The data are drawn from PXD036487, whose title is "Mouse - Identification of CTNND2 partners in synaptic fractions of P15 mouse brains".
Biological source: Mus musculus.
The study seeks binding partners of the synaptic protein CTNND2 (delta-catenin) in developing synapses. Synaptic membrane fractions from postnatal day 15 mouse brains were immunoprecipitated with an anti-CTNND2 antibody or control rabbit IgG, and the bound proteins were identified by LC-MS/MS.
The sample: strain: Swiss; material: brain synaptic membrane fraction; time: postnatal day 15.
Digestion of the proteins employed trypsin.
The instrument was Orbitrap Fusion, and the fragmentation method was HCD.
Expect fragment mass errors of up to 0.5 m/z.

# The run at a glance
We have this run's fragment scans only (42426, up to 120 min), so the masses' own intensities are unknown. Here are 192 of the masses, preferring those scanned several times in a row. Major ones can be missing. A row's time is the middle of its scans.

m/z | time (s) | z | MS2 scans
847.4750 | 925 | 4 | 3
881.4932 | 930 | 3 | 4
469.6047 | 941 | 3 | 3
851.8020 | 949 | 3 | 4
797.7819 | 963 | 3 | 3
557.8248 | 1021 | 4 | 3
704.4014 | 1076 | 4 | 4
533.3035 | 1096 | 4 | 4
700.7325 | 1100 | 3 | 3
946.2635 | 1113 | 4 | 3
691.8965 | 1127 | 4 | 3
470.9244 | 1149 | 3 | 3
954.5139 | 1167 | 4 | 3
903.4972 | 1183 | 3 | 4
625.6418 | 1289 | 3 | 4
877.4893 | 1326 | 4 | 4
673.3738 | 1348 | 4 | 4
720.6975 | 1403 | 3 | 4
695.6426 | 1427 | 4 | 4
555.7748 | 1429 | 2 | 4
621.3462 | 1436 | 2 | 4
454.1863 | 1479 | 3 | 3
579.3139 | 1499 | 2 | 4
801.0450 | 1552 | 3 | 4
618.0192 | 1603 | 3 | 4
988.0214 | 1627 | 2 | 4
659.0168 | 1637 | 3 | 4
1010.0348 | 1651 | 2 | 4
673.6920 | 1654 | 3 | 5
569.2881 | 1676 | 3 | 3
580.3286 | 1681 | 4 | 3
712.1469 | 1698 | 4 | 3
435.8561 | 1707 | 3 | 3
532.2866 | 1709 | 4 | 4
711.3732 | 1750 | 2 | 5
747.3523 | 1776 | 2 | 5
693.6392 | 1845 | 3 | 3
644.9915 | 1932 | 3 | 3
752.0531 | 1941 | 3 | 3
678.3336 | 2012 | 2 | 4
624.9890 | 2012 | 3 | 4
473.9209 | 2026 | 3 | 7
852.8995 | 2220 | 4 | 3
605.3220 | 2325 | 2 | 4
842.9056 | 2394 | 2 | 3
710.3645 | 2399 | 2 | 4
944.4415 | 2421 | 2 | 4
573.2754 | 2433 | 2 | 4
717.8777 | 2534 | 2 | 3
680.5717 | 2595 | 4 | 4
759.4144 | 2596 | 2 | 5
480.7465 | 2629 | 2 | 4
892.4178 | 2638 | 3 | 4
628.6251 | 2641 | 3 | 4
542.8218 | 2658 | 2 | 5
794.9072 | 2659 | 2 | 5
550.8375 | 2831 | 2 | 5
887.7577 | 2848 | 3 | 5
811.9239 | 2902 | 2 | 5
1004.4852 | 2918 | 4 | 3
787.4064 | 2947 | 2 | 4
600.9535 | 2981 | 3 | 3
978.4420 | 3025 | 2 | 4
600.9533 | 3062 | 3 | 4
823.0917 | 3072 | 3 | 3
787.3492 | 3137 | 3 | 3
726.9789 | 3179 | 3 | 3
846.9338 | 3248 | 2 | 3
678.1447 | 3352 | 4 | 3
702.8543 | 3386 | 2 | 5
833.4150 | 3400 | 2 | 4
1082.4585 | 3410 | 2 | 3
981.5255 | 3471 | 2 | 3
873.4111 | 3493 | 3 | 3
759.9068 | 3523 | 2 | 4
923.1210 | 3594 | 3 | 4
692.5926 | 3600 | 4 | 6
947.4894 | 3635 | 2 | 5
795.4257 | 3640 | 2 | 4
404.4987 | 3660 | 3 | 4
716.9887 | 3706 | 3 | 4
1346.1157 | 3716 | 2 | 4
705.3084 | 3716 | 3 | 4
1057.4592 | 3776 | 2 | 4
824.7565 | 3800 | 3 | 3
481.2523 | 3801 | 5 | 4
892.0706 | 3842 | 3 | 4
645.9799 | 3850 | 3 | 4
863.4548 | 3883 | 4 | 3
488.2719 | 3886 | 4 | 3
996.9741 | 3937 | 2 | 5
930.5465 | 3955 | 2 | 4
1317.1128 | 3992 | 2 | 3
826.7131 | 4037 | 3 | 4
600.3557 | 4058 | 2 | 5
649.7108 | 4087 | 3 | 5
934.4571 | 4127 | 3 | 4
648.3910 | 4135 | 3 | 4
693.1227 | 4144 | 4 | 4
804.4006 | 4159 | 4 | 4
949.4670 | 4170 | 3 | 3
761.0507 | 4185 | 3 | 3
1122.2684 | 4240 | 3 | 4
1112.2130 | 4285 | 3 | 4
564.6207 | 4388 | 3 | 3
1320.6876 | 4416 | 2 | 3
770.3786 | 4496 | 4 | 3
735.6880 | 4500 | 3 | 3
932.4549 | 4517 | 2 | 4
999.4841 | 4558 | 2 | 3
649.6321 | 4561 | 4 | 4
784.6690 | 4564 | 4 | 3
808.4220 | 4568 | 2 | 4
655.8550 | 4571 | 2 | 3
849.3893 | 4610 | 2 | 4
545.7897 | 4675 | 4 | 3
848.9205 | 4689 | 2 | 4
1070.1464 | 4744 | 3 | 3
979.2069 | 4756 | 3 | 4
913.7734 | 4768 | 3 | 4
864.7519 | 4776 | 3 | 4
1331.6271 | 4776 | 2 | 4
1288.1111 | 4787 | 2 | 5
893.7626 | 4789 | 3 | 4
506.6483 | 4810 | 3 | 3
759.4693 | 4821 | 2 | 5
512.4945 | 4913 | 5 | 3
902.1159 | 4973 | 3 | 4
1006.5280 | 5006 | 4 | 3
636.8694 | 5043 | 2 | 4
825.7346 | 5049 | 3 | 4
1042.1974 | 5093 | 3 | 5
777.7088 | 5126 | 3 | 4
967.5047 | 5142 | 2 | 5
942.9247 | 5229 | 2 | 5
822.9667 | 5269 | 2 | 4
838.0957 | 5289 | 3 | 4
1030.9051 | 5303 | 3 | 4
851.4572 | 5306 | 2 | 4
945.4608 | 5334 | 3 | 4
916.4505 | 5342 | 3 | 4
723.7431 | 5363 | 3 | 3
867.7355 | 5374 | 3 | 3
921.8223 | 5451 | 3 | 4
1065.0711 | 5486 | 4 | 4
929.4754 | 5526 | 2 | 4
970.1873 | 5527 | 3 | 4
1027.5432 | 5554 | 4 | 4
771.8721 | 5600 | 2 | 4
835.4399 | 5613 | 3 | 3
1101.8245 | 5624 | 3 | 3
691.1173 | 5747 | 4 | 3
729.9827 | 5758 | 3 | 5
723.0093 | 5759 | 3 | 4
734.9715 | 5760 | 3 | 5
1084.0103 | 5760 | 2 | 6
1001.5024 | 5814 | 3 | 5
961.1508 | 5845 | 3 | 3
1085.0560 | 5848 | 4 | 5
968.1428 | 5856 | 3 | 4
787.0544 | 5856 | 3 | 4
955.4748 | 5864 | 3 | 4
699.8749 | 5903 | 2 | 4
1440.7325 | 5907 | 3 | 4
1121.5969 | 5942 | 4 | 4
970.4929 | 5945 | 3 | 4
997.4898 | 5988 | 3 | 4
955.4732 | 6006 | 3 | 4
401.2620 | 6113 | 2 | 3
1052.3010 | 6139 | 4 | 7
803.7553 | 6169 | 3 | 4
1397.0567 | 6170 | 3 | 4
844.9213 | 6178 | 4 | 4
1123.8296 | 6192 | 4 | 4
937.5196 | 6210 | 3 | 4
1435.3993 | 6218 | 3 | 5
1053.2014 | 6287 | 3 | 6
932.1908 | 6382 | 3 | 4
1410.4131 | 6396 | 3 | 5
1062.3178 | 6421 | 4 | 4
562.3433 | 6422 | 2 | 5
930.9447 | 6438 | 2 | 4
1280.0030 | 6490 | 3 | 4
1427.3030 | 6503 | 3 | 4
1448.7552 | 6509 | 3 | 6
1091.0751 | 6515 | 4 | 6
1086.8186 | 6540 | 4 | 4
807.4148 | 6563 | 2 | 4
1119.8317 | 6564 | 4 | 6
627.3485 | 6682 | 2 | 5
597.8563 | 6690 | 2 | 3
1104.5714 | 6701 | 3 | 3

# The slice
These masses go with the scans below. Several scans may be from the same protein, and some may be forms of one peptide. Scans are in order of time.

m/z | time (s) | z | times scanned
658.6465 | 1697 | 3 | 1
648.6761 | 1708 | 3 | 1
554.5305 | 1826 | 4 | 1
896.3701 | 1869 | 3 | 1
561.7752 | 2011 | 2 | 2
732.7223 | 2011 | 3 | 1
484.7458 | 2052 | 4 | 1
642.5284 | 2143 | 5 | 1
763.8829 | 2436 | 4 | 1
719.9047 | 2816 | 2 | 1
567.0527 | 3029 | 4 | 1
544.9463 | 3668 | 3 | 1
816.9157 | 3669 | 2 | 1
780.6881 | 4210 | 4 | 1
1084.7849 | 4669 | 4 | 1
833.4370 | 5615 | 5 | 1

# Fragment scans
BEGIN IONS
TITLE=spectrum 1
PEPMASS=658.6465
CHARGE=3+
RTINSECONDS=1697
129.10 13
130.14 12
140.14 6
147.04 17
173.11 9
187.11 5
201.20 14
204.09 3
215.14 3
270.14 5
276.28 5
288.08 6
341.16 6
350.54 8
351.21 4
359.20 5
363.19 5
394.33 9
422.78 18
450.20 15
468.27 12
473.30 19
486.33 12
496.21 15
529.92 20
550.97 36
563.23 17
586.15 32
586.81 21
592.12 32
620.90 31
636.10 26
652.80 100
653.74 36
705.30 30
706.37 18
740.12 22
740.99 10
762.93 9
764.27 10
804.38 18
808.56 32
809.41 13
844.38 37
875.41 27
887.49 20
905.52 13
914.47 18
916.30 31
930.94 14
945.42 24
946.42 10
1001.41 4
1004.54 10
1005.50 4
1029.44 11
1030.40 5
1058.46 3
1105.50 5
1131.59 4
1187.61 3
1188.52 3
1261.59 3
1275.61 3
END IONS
Annotated peaks:
mz,ion
147.04,y1
276.28,y2
363.19,y3
450.20,y4
563.23,y5
350.54,y6++
394.33,y7++
844.38,y8
422.78,y8++
945.42,y9
473.30,y9++
1058.46,y10
529.92,y10++
740.12,y14++
808.56,y15++
887.49,y17++
592.12,y17+++
930.94,y18++
620.90,y18+++
201.20,b2
288.08,b3
359.20,b4
496.21,b5
916.30,b9
1029.44,b10
1187.61,b12
762.93,b15++
914.47,b18++
129.10,y1-H2O
270.14,b3-H2O
341.16,b4-H2O
905.52,b18-H2O++
173.11,a2
652.80,precursor-H2O+++
946.42,y9 13C
1030.40,b10 13C
1188.52,b12 13C
Candidates, best first:
1. LSSAHSMSDLTGSHLSSEK (prob. 99%)
From: Rab11 family-interacting protein 2 (Rab11fip2, G3XA57)

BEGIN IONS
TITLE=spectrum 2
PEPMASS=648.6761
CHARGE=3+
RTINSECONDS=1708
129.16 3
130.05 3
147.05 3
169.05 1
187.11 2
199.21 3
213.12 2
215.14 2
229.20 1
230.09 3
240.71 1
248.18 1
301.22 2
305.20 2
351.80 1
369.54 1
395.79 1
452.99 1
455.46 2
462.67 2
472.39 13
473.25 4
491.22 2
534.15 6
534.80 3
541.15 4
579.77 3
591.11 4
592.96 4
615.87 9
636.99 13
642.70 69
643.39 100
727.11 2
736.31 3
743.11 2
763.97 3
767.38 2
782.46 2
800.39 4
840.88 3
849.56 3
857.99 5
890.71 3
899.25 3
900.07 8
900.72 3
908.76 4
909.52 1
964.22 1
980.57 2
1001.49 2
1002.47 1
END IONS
Annotated peaks:
mz,ion
147.05,y1
472.39,y8++
800.39,y13++
857.99,y14++
908.76,y15++
1001.49,b8
763.97,b12++
129.16,y1-H2O
130.05,y1-NH3
642.70,precursor-H2O+++
1002.47,b8 13C
Candidates, best first:
1. QTDEERLELRQQIGTK (prob. 99%)
From: Phosphatase and actin regulator 1 (Phactr1, Q2M3X8)

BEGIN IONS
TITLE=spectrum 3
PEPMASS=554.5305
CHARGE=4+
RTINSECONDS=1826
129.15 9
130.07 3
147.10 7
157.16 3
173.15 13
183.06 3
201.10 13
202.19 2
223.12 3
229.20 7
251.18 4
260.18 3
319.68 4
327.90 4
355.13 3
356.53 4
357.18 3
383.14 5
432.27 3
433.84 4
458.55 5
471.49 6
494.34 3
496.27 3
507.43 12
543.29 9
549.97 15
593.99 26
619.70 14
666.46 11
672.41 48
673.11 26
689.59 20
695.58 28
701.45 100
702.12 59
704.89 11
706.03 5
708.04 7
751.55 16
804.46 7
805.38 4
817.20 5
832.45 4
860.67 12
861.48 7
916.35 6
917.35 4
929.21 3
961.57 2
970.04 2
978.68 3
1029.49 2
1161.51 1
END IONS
Compared with scan 1, the neutral mass is about 241.18 Da heavier. Recurring here: scan 1's b2, b5, b9, b10 and y1. Shifted by that mass, divided by the ion's charge: scan 1's y5 to 804.46 (y7 here), y8++ to 543.29 (y10++ here), y9++ to 593.99 (y11++ here), y14++ to 860.67 (y16++ here), y15++ to 929.21 (y17++ here).
Annotated peaks:
mz,ion
147.10,y1
804.46,y7
543.29,y10++
593.99,y11++
708.04,y13++
751.55,y14++
817.20,y15++
860.67,y16++
929.21,y17++
619.70,y17+++
672.41,y19+++
701.45,y20+++
201.10,b2
496.27,b5
916.35,b9
1029.49,b10
978.68,b19++
129.15,y1-H2O
666.46,y19-H2O+++
695.58,y20-H2O+++
183.06,b2-H2O
173.15,a2
549.97,precursor-H2O++++
805.38,y7 13C
917.35,b9 13C
Candidates, best first:
1. LSSAHSMSDLTGSHLSSEKLK (prob. 99%)
From: Rab11 family-interacting protein 2 (Rab11fip2, G3XA57)

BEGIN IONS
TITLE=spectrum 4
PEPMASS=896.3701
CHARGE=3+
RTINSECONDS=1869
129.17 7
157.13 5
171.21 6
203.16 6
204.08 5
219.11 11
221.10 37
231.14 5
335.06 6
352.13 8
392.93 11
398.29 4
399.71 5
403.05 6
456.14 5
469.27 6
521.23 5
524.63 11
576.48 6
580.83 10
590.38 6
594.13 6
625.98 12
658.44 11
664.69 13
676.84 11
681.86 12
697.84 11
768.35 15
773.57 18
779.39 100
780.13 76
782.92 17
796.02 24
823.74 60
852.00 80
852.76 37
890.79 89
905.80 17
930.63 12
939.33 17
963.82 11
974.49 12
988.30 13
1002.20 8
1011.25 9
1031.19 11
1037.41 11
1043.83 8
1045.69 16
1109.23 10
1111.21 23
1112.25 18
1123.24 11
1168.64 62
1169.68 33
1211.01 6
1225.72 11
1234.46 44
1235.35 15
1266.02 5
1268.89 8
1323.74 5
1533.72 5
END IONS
Annotated peaks:
mz,ion
221.10,y2
352.13,y3
823.74,y14++
1123.24,y19++
1266.02,y22++
157.13,b2
664.69,b13++
988.30,b18++
1111.21,b20++
1168.64,b21++
779.39,b21+++
1234.46,b22++
852.00,b23+++
203.16,y2-H2O
129.17,a2
1045.69,b19++ or y18++
890.79,precursor-H2O+++
Candidates, best first:
1. GVGDLRESKVNGDDHHEEDMDMSD (prob. 90%)
From: Serine and arginine-rich splicing factor 11 (Srsf11, E9Q6E5)

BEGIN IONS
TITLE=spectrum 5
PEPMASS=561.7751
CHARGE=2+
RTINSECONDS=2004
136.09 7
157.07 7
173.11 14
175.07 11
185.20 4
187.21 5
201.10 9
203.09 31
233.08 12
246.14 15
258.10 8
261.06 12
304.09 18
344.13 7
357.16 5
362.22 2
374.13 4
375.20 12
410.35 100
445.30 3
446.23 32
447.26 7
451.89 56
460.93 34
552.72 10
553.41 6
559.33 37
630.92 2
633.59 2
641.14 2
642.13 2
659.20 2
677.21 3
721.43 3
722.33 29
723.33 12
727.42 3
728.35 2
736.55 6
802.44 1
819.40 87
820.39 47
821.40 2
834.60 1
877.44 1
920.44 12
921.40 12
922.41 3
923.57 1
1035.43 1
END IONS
Annotated peaks:
mz,ion
246.14,y2
375.20,y3
446.23,y4
559.33,y5
722.33,y6
819.40,y7
410.35,y7++
920.44,y8
460.93,y8++
203.09,b2
304.09,b3
677.21,b6
877.44,b8
157.07,y1-H2O
357.16,y3-H2O
802.44,y7-NH3
451.89,y8-H2O++
659.20,b6-H2O
175.07,y1 or a2
552.72,precursor-H2O++
136.09,imm. Y
447.26,y4 13C
723.33,y6 13C
820.39,y7 13C
Candidates, best first:
1. SDTPYLAEAR (prob. 99%)
From: Phosphatase and actin regulator 1 (Phactr1, Q2M3X8)

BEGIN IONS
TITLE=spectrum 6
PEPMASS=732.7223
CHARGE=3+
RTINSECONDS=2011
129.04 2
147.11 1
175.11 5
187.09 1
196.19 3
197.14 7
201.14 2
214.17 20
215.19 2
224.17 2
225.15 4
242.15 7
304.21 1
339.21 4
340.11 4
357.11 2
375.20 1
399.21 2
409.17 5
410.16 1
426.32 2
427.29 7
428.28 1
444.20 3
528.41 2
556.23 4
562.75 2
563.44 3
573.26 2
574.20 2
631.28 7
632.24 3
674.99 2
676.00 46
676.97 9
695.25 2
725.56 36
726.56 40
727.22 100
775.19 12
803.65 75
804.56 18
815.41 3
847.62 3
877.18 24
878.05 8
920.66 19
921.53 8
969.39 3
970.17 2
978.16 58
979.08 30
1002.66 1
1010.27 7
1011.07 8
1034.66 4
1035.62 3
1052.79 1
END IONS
Annotated peaks:
mz,ion
175.11,y1
676.00,y12++
725.56,y13++
775.19,y14++
803.65,y15++
877.18,y16++
920.66,y17++
978.16,y18++
1034.66,y19++
242.15,b2
444.20,b4
224.17,b2-H2O
225.15,b2-NH3
339.21,b3-H2O
426.32,b4-H2O
573.26,b5-H2O
574.20,b5-NH3
631.28,b6-NH3
214.17,a2
726.56,precursor-H2O+++
632.24,b6-NH3 13C
Candidates, best first:
1. QIDSFGVVPESGSLKSPHRR (prob. 99%)
From: Rab11 family-interacting protein 2 (Rab11fip2, G3XA57)

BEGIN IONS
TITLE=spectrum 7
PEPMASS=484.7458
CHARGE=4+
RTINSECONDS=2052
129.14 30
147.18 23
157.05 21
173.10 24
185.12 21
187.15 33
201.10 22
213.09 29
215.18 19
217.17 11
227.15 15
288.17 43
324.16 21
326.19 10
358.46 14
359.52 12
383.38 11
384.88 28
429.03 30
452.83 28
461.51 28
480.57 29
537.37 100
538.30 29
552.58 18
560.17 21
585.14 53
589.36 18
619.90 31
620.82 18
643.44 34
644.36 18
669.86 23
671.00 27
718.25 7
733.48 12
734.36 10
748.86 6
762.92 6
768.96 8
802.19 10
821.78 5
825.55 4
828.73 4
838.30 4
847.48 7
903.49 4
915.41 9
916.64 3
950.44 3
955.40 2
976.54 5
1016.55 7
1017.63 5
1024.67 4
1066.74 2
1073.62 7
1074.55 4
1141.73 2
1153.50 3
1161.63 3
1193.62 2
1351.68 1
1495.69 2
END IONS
Annotated peaks:
mz,ion
147.18,y1
847.48,y7
976.54,y8
1073.62,y9
537.37,y9++
643.44,y11++
187.15,b2
324.16,b3
129.14,y1-H2O
217.17,y2-NH3
326.19,b6++ or y8+++
1074.55,y9 13C
Candidates, best first:
1. SVHVPMPDPEVQERTSK (prob. 99%)
From: NKAP domain containing 1 (Nkapd1, E9PUQ3)

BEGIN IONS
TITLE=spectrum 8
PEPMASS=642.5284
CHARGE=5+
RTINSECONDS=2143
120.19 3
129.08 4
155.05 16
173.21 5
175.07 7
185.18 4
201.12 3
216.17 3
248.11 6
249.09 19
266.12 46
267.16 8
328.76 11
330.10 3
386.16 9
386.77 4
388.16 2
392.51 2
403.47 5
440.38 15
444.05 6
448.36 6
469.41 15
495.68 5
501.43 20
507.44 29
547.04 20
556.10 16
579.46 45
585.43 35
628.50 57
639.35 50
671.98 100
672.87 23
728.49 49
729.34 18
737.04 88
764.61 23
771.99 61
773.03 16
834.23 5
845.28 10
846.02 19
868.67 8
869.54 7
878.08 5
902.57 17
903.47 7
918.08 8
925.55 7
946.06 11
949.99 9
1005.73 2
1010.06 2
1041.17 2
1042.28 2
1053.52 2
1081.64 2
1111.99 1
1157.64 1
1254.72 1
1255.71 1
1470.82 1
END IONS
Annotated peaks:
mz,ion
175.07,y1
328.76,y5++
386.16,y6++
444.05,y7++
628.50,y11++
671.98,y12++
728.49,y13++
771.99,y14++
845.28,y15++
902.57,y16++
946.06,y17++
266.12,b2
1053.52,b9
834.23,b14++
585.43,b15+++
248.11,b2-H2O
249.09,b2-NH3
120.19,imm. F
Candidates, best first:
1. HQPPPIRNLHQSNFSLSGAQIDDNNPRR (prob. 99%)
From: Dihydropyrimidinase-related protein 1 (Crmp1, P97427)

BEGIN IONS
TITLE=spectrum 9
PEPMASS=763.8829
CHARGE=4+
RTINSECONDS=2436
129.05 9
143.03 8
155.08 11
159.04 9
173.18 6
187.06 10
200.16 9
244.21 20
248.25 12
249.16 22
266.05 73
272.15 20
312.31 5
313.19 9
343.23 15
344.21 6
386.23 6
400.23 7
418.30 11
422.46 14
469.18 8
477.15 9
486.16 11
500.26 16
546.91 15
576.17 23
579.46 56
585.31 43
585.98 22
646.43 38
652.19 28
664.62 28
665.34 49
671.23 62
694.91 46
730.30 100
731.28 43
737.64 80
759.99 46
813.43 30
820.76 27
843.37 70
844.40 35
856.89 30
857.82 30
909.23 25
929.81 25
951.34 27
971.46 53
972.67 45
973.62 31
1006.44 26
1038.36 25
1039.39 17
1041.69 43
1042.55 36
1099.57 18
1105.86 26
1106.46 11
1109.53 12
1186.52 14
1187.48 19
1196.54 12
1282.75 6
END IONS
Annotated peaks:
mz,ion
272.15,y2
386.23,y3
500.26,y4
730.30,y6
843.37,y7
422.46,y7++
971.46,y8
486.16,y8++
1099.57,y10
1186.52,y11
929.81,y25+++
266.05,b2
585.31,b15+++
1006.44,b18++
671.23,b18+++
1041.69,b19++
694.91,b19+++
1105.86,b20++
737.64,b20+++
813.43,b22+++
249.16,b2-NH3
173.18,b3-H2O++
731.28,y6 13C
844.40,y7 13C
Candidates, best first:
1. HQPPPIRNLHQSNFSLSGAQIDDNNPR (prob. 99%)
From: Dihydropyrimidinase-related protein 1 (Crmp1, P97427)

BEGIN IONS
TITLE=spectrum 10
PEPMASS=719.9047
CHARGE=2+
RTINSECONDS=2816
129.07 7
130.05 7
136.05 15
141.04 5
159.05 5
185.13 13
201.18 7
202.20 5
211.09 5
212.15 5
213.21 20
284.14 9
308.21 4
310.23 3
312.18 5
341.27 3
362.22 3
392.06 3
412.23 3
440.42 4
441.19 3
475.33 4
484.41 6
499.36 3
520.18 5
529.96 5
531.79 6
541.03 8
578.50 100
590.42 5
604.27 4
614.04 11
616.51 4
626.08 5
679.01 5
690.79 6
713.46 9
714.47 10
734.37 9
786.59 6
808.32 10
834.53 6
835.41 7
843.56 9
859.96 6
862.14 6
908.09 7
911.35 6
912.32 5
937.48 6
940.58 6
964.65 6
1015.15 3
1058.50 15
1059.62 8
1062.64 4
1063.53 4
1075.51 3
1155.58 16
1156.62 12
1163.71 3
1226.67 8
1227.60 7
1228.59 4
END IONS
Annotated peaks:
mz,ion
604.27,y6
1058.50,y11
1155.58,y12
578.50,y12++
1226.67,y13
614.04,y13++
213.21,b2
284.14,b3
835.41,b9
1062.64,b11
1163.71,b12
185.13,a2
1059.62,y11 13C
1063.53,b11 13C
1156.62,y12 13C
1227.60,y13 13C
Candidates, best first:
1. IVAPPGGRSNITSLG (prob. 99%)
From: Dihydropyrimidinase-related protein 1 (Crmp1, P97427)

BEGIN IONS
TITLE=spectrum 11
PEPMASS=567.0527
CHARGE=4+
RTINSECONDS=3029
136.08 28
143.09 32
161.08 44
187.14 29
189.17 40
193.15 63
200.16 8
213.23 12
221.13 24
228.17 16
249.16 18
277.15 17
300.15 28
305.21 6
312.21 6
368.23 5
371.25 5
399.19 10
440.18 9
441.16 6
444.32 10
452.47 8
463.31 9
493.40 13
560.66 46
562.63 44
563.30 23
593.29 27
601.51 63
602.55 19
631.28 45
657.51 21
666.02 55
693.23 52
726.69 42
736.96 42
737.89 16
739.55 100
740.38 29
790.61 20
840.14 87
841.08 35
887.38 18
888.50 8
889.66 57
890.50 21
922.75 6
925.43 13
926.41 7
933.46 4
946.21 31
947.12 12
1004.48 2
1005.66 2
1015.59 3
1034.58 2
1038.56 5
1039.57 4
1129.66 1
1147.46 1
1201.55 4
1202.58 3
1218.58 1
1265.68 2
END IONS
Annotated peaks:
mz,ion
305.21,y3
887.38,y8
444.32,y8++
1015.59,y9
1265.68,y11
726.69,y12++
840.14,y14++
889.66,y15++
593.29,y15+++
946.21,y16++
631.28,y16+++
693.23,y18+++
189.17,b2
228.17,b3-H2O
161.08,a2
560.66,y14+++ or b10-H2O++
790.61,y13++ or y7
562.63,precursor-H2O++++
888.50,y8 13C
Candidates, best first:
1. STGELVVQWHLKPVEQEAKS (prob. 99%)
From: Large ribosomal subunit protein uL30m (Mrpl30, Q9D7N6)

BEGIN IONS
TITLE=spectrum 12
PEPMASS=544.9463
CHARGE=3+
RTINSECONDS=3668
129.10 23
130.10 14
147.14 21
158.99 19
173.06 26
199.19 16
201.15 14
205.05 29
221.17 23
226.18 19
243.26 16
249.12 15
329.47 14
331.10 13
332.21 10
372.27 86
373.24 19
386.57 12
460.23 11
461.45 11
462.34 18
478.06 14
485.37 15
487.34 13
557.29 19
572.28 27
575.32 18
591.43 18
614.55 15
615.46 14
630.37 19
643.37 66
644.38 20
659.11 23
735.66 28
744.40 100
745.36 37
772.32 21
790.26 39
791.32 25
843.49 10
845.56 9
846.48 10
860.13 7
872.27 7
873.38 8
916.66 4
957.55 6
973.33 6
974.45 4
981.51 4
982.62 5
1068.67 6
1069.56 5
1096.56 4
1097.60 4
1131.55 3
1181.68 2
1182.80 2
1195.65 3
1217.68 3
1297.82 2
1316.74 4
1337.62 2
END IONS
Annotated peaks:
mz,ion
147.14,y1
372.27,y3
485.37,y4
243.26,y4++
572.28,y5
643.37,y6
744.40,y7
843.49,y8
957.55,y9
331.10,b3
575.32,b5
790.26,b7
129.10,y1-H2O
557.29,b5-H2O
772.32,b7-H2O
386.57,b7-H2O++
872.27,b8-NH3
973.33,b9-NH3
1131.55,b11-NH3
373.24,y3 13C
644.38,y6 13C
745.36,y7 13C
791.32,b7 13C
974.45,b9-NH3 13C
Candidates, best first:
1. QSDPFTNVTASLPQK (prob. 98%)
From: Rab11 family-interacting protein 2 (Rab11fip2, G3XA57)

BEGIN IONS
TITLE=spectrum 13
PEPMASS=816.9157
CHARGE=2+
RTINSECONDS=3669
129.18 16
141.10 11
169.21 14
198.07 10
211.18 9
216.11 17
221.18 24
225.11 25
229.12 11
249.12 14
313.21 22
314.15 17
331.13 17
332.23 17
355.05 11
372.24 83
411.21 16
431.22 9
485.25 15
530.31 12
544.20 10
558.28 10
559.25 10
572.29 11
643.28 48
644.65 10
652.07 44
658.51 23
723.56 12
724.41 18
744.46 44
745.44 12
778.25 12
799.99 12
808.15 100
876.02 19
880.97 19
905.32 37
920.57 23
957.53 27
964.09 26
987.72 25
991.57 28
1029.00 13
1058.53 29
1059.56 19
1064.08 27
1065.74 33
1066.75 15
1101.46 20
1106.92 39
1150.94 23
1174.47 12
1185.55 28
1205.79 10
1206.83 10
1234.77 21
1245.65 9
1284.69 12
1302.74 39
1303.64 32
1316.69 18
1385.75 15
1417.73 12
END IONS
Same neutral mass as scan 12, in a different charge state and at about the same time. Shared peaks include scan 12's b3, y3, y4, y5, y6, y7 and y9.
Annotated peaks:
mz,ion
372.24,y3
485.25,y4
572.29,y5
643.28,y6
744.46,y7
957.53,y9
1058.53,y10
1205.79,y11
1302.74,y12
652.07,y12++
1417.73,y13
216.11,b2
331.13,b3
1284.69,y12-H2O
198.07,b2-H2O
313.21,b3-H2O
411.21,b4-NH3
558.28,b5-NH3
808.15,precursor-H2O++
745.44,y7 13C
1059.56,y10 13C
1303.64,y12 13C
Candidates, best first:
1. QSDPFTNVTASLPQK (prob. 99%)
From: Rab11 family-interacting protein 2 (Rab11fip2, G3XA57)

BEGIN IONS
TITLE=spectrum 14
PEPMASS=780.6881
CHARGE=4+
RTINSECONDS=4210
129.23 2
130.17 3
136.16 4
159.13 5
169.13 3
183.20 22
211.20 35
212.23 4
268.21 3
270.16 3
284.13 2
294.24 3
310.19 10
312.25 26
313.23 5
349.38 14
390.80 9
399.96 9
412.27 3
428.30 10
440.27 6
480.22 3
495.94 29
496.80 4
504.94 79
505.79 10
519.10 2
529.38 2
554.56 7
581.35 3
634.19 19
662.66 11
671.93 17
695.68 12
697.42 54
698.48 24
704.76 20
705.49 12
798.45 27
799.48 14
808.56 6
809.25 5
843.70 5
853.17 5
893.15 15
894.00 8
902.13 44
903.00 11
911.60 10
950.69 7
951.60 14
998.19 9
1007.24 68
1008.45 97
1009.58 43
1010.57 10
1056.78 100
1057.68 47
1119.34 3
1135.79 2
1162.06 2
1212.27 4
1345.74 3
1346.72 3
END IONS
Annotated peaks:
mz,ion
1007.24,y9
284.13,b3
1056.78,y20++ or b21++
Candidates, best first:
1. LLGATELPIVTPALRAIGNIVTGTDEQTQK (prob. 90%)
From: Importin subunit alpha-1 (Kpna2, P52293)

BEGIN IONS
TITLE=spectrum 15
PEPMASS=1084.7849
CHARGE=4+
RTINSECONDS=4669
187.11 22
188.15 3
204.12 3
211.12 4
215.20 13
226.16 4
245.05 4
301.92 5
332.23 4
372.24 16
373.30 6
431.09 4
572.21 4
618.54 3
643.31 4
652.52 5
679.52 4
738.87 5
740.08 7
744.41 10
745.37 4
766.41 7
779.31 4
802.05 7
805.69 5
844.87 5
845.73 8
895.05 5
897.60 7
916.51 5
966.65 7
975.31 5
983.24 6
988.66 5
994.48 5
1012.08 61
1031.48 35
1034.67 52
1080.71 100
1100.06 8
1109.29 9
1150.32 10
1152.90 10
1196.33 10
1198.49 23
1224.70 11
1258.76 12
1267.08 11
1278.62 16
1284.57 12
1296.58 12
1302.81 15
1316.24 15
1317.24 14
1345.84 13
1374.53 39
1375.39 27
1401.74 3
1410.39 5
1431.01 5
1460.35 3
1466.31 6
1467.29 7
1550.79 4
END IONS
Annotated peaks:
mz,ion
372.24,y3
572.21,y5
643.31,y6
744.41,y7
1302.81,y12
895.05,y16++
1109.29,y20++
802.05,y22+++
1267.08,y23++
1550.79,y29++
1034.67,y29+++
1152.90,y32+++
1224.70,y34+++
1296.58,y36+++
1374.53,y38+++
215.20,b2
618.54,b11++
738.87,b14++
1012.08,b28+++
1100.06,y20-H2O++
187.11,a2 or y3++
1284.57,b36+++ or y12-H2O
373.30,y3 13C
745.37,y7 13C
Candidates, best first:
1. TLSFDTSKLNQPGSIVDEGEHSFGRQSDPFTNVTASLPQK via the M+1 peak (prob. 85%)
From: Rab11 family-interacting protein 2 (Rab11fip2, G3XA57)

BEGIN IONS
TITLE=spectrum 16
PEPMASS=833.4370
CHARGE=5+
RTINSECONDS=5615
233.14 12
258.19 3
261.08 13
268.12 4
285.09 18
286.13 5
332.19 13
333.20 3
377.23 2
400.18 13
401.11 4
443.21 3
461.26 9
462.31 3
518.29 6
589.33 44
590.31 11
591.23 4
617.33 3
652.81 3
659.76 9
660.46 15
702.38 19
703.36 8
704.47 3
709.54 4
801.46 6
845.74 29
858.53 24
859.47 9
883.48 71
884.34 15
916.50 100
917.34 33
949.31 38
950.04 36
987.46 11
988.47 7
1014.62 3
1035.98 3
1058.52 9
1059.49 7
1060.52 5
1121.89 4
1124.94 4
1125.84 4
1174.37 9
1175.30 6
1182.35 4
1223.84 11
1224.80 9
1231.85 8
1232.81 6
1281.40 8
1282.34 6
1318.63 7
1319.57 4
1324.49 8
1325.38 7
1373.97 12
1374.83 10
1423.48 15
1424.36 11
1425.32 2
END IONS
Annotated peaks:
mz,ion
377.23,y3
589.33,y5
702.38,y6
801.46,y7
858.53,y8
987.46,y9
1058.52,y10
1318.63,y12
659.76,y12++
285.09,b2
400.18,b3
652.81,b12++
845.74,b23+++
1324.49,b24++
883.48,b24+++
1423.48,b26++
949.31,b26+++
916.50,y25+++ or b25+++
1373.97,y25++ or b25++
401.11,b3 13C
590.31,y5 13C
703.36,y6 13C
859.47,y8 13C
988.47,y9 13C
1059.49,y10 13C
1319.57,y12 13C
Candidates, best first:
1. FHDPDSAVVAQHLTNTVFVDRALIVVPYAEGVIPDETK (prob. 99%)
From: Serine and arginine-rich splicing factor 11 (Srsf11, E9Q6E5)

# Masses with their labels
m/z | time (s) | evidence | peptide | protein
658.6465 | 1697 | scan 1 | LSSAHSMSDLTGSHLSSEK | Rab11fip2
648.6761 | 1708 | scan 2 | QTDEERLELRQQIGTK | Phactr1
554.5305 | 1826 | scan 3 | LSSAHSMSDLTGSHLSSEKLK | Rab11fip2
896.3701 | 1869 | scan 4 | GVGDLRESKVNGDDHHEEDMDMSD | Srsf11
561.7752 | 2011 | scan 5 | SDTPYLAEAR | Phactr1
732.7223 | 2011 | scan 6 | QIDSFGVVPESGSLKSPHRR | Rab11fip2
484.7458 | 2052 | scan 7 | SVHVPMPDPEVQERTSK | Nkapd1
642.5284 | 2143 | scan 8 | HQPPPIRNLHQSNFSLSGAQIDDNNPRR | Crmp1
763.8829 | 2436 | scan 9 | HQPPPIRNLHQSNFSLSGAQIDDNNPR | Crmp1
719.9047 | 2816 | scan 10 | IVAPPGGRSNITSLG | Crmp1
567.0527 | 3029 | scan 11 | STGELVVQWHLKPVEQEAKS | Mrpl30
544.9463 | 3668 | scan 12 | QSDPFTNVTASLPQK | Rab11fip2
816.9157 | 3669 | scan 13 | QSDPFTNVTASLPQK | Rab11fip2
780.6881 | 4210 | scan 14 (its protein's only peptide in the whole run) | LLGATELPIVTPALRAIGNIVTGTDEQTQK | Kpna2 (rests on one peptide)
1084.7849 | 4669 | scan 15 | TLSFDTSKLNQPGSIVDEGEHSFGRQSDPFTNVTASLPQK via the M+1 peak | Rab11fip2
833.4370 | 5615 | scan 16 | FHDPDSAVVAQHLTNTVFVDRALIVVPYAEGVIPDETK | Srsf11

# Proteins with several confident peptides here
- Scans 1, 3, 6, 12, 13 and 15: 5 peptides of Rab11 family-interacting protein 2 (Rab11fip2, G3XA57). These scans cover residues 222-242 and 255-314 of its 512 residues.
- Scans 2 and 5: 2 peptides of Phosphatase and actin regulator 1 (Phactr1, Q2M3X8). These scans cover residues 67-76 and 446-461 of its 580 residues.
- Scans 4 and 16: 2 peptides of Serine and arginine-rich splicing factor 11 (Srsf11, E9Q6E5). These scans cover residues 111-148 and 488-511 of its 511 residues.
- Scans 8, 9 and 10: 3 peptides of Dihydropyrimidinase-related protein 1 (Crmp1, P97427). These scans cover residues 526-553 and 558-572 of its 572 residues.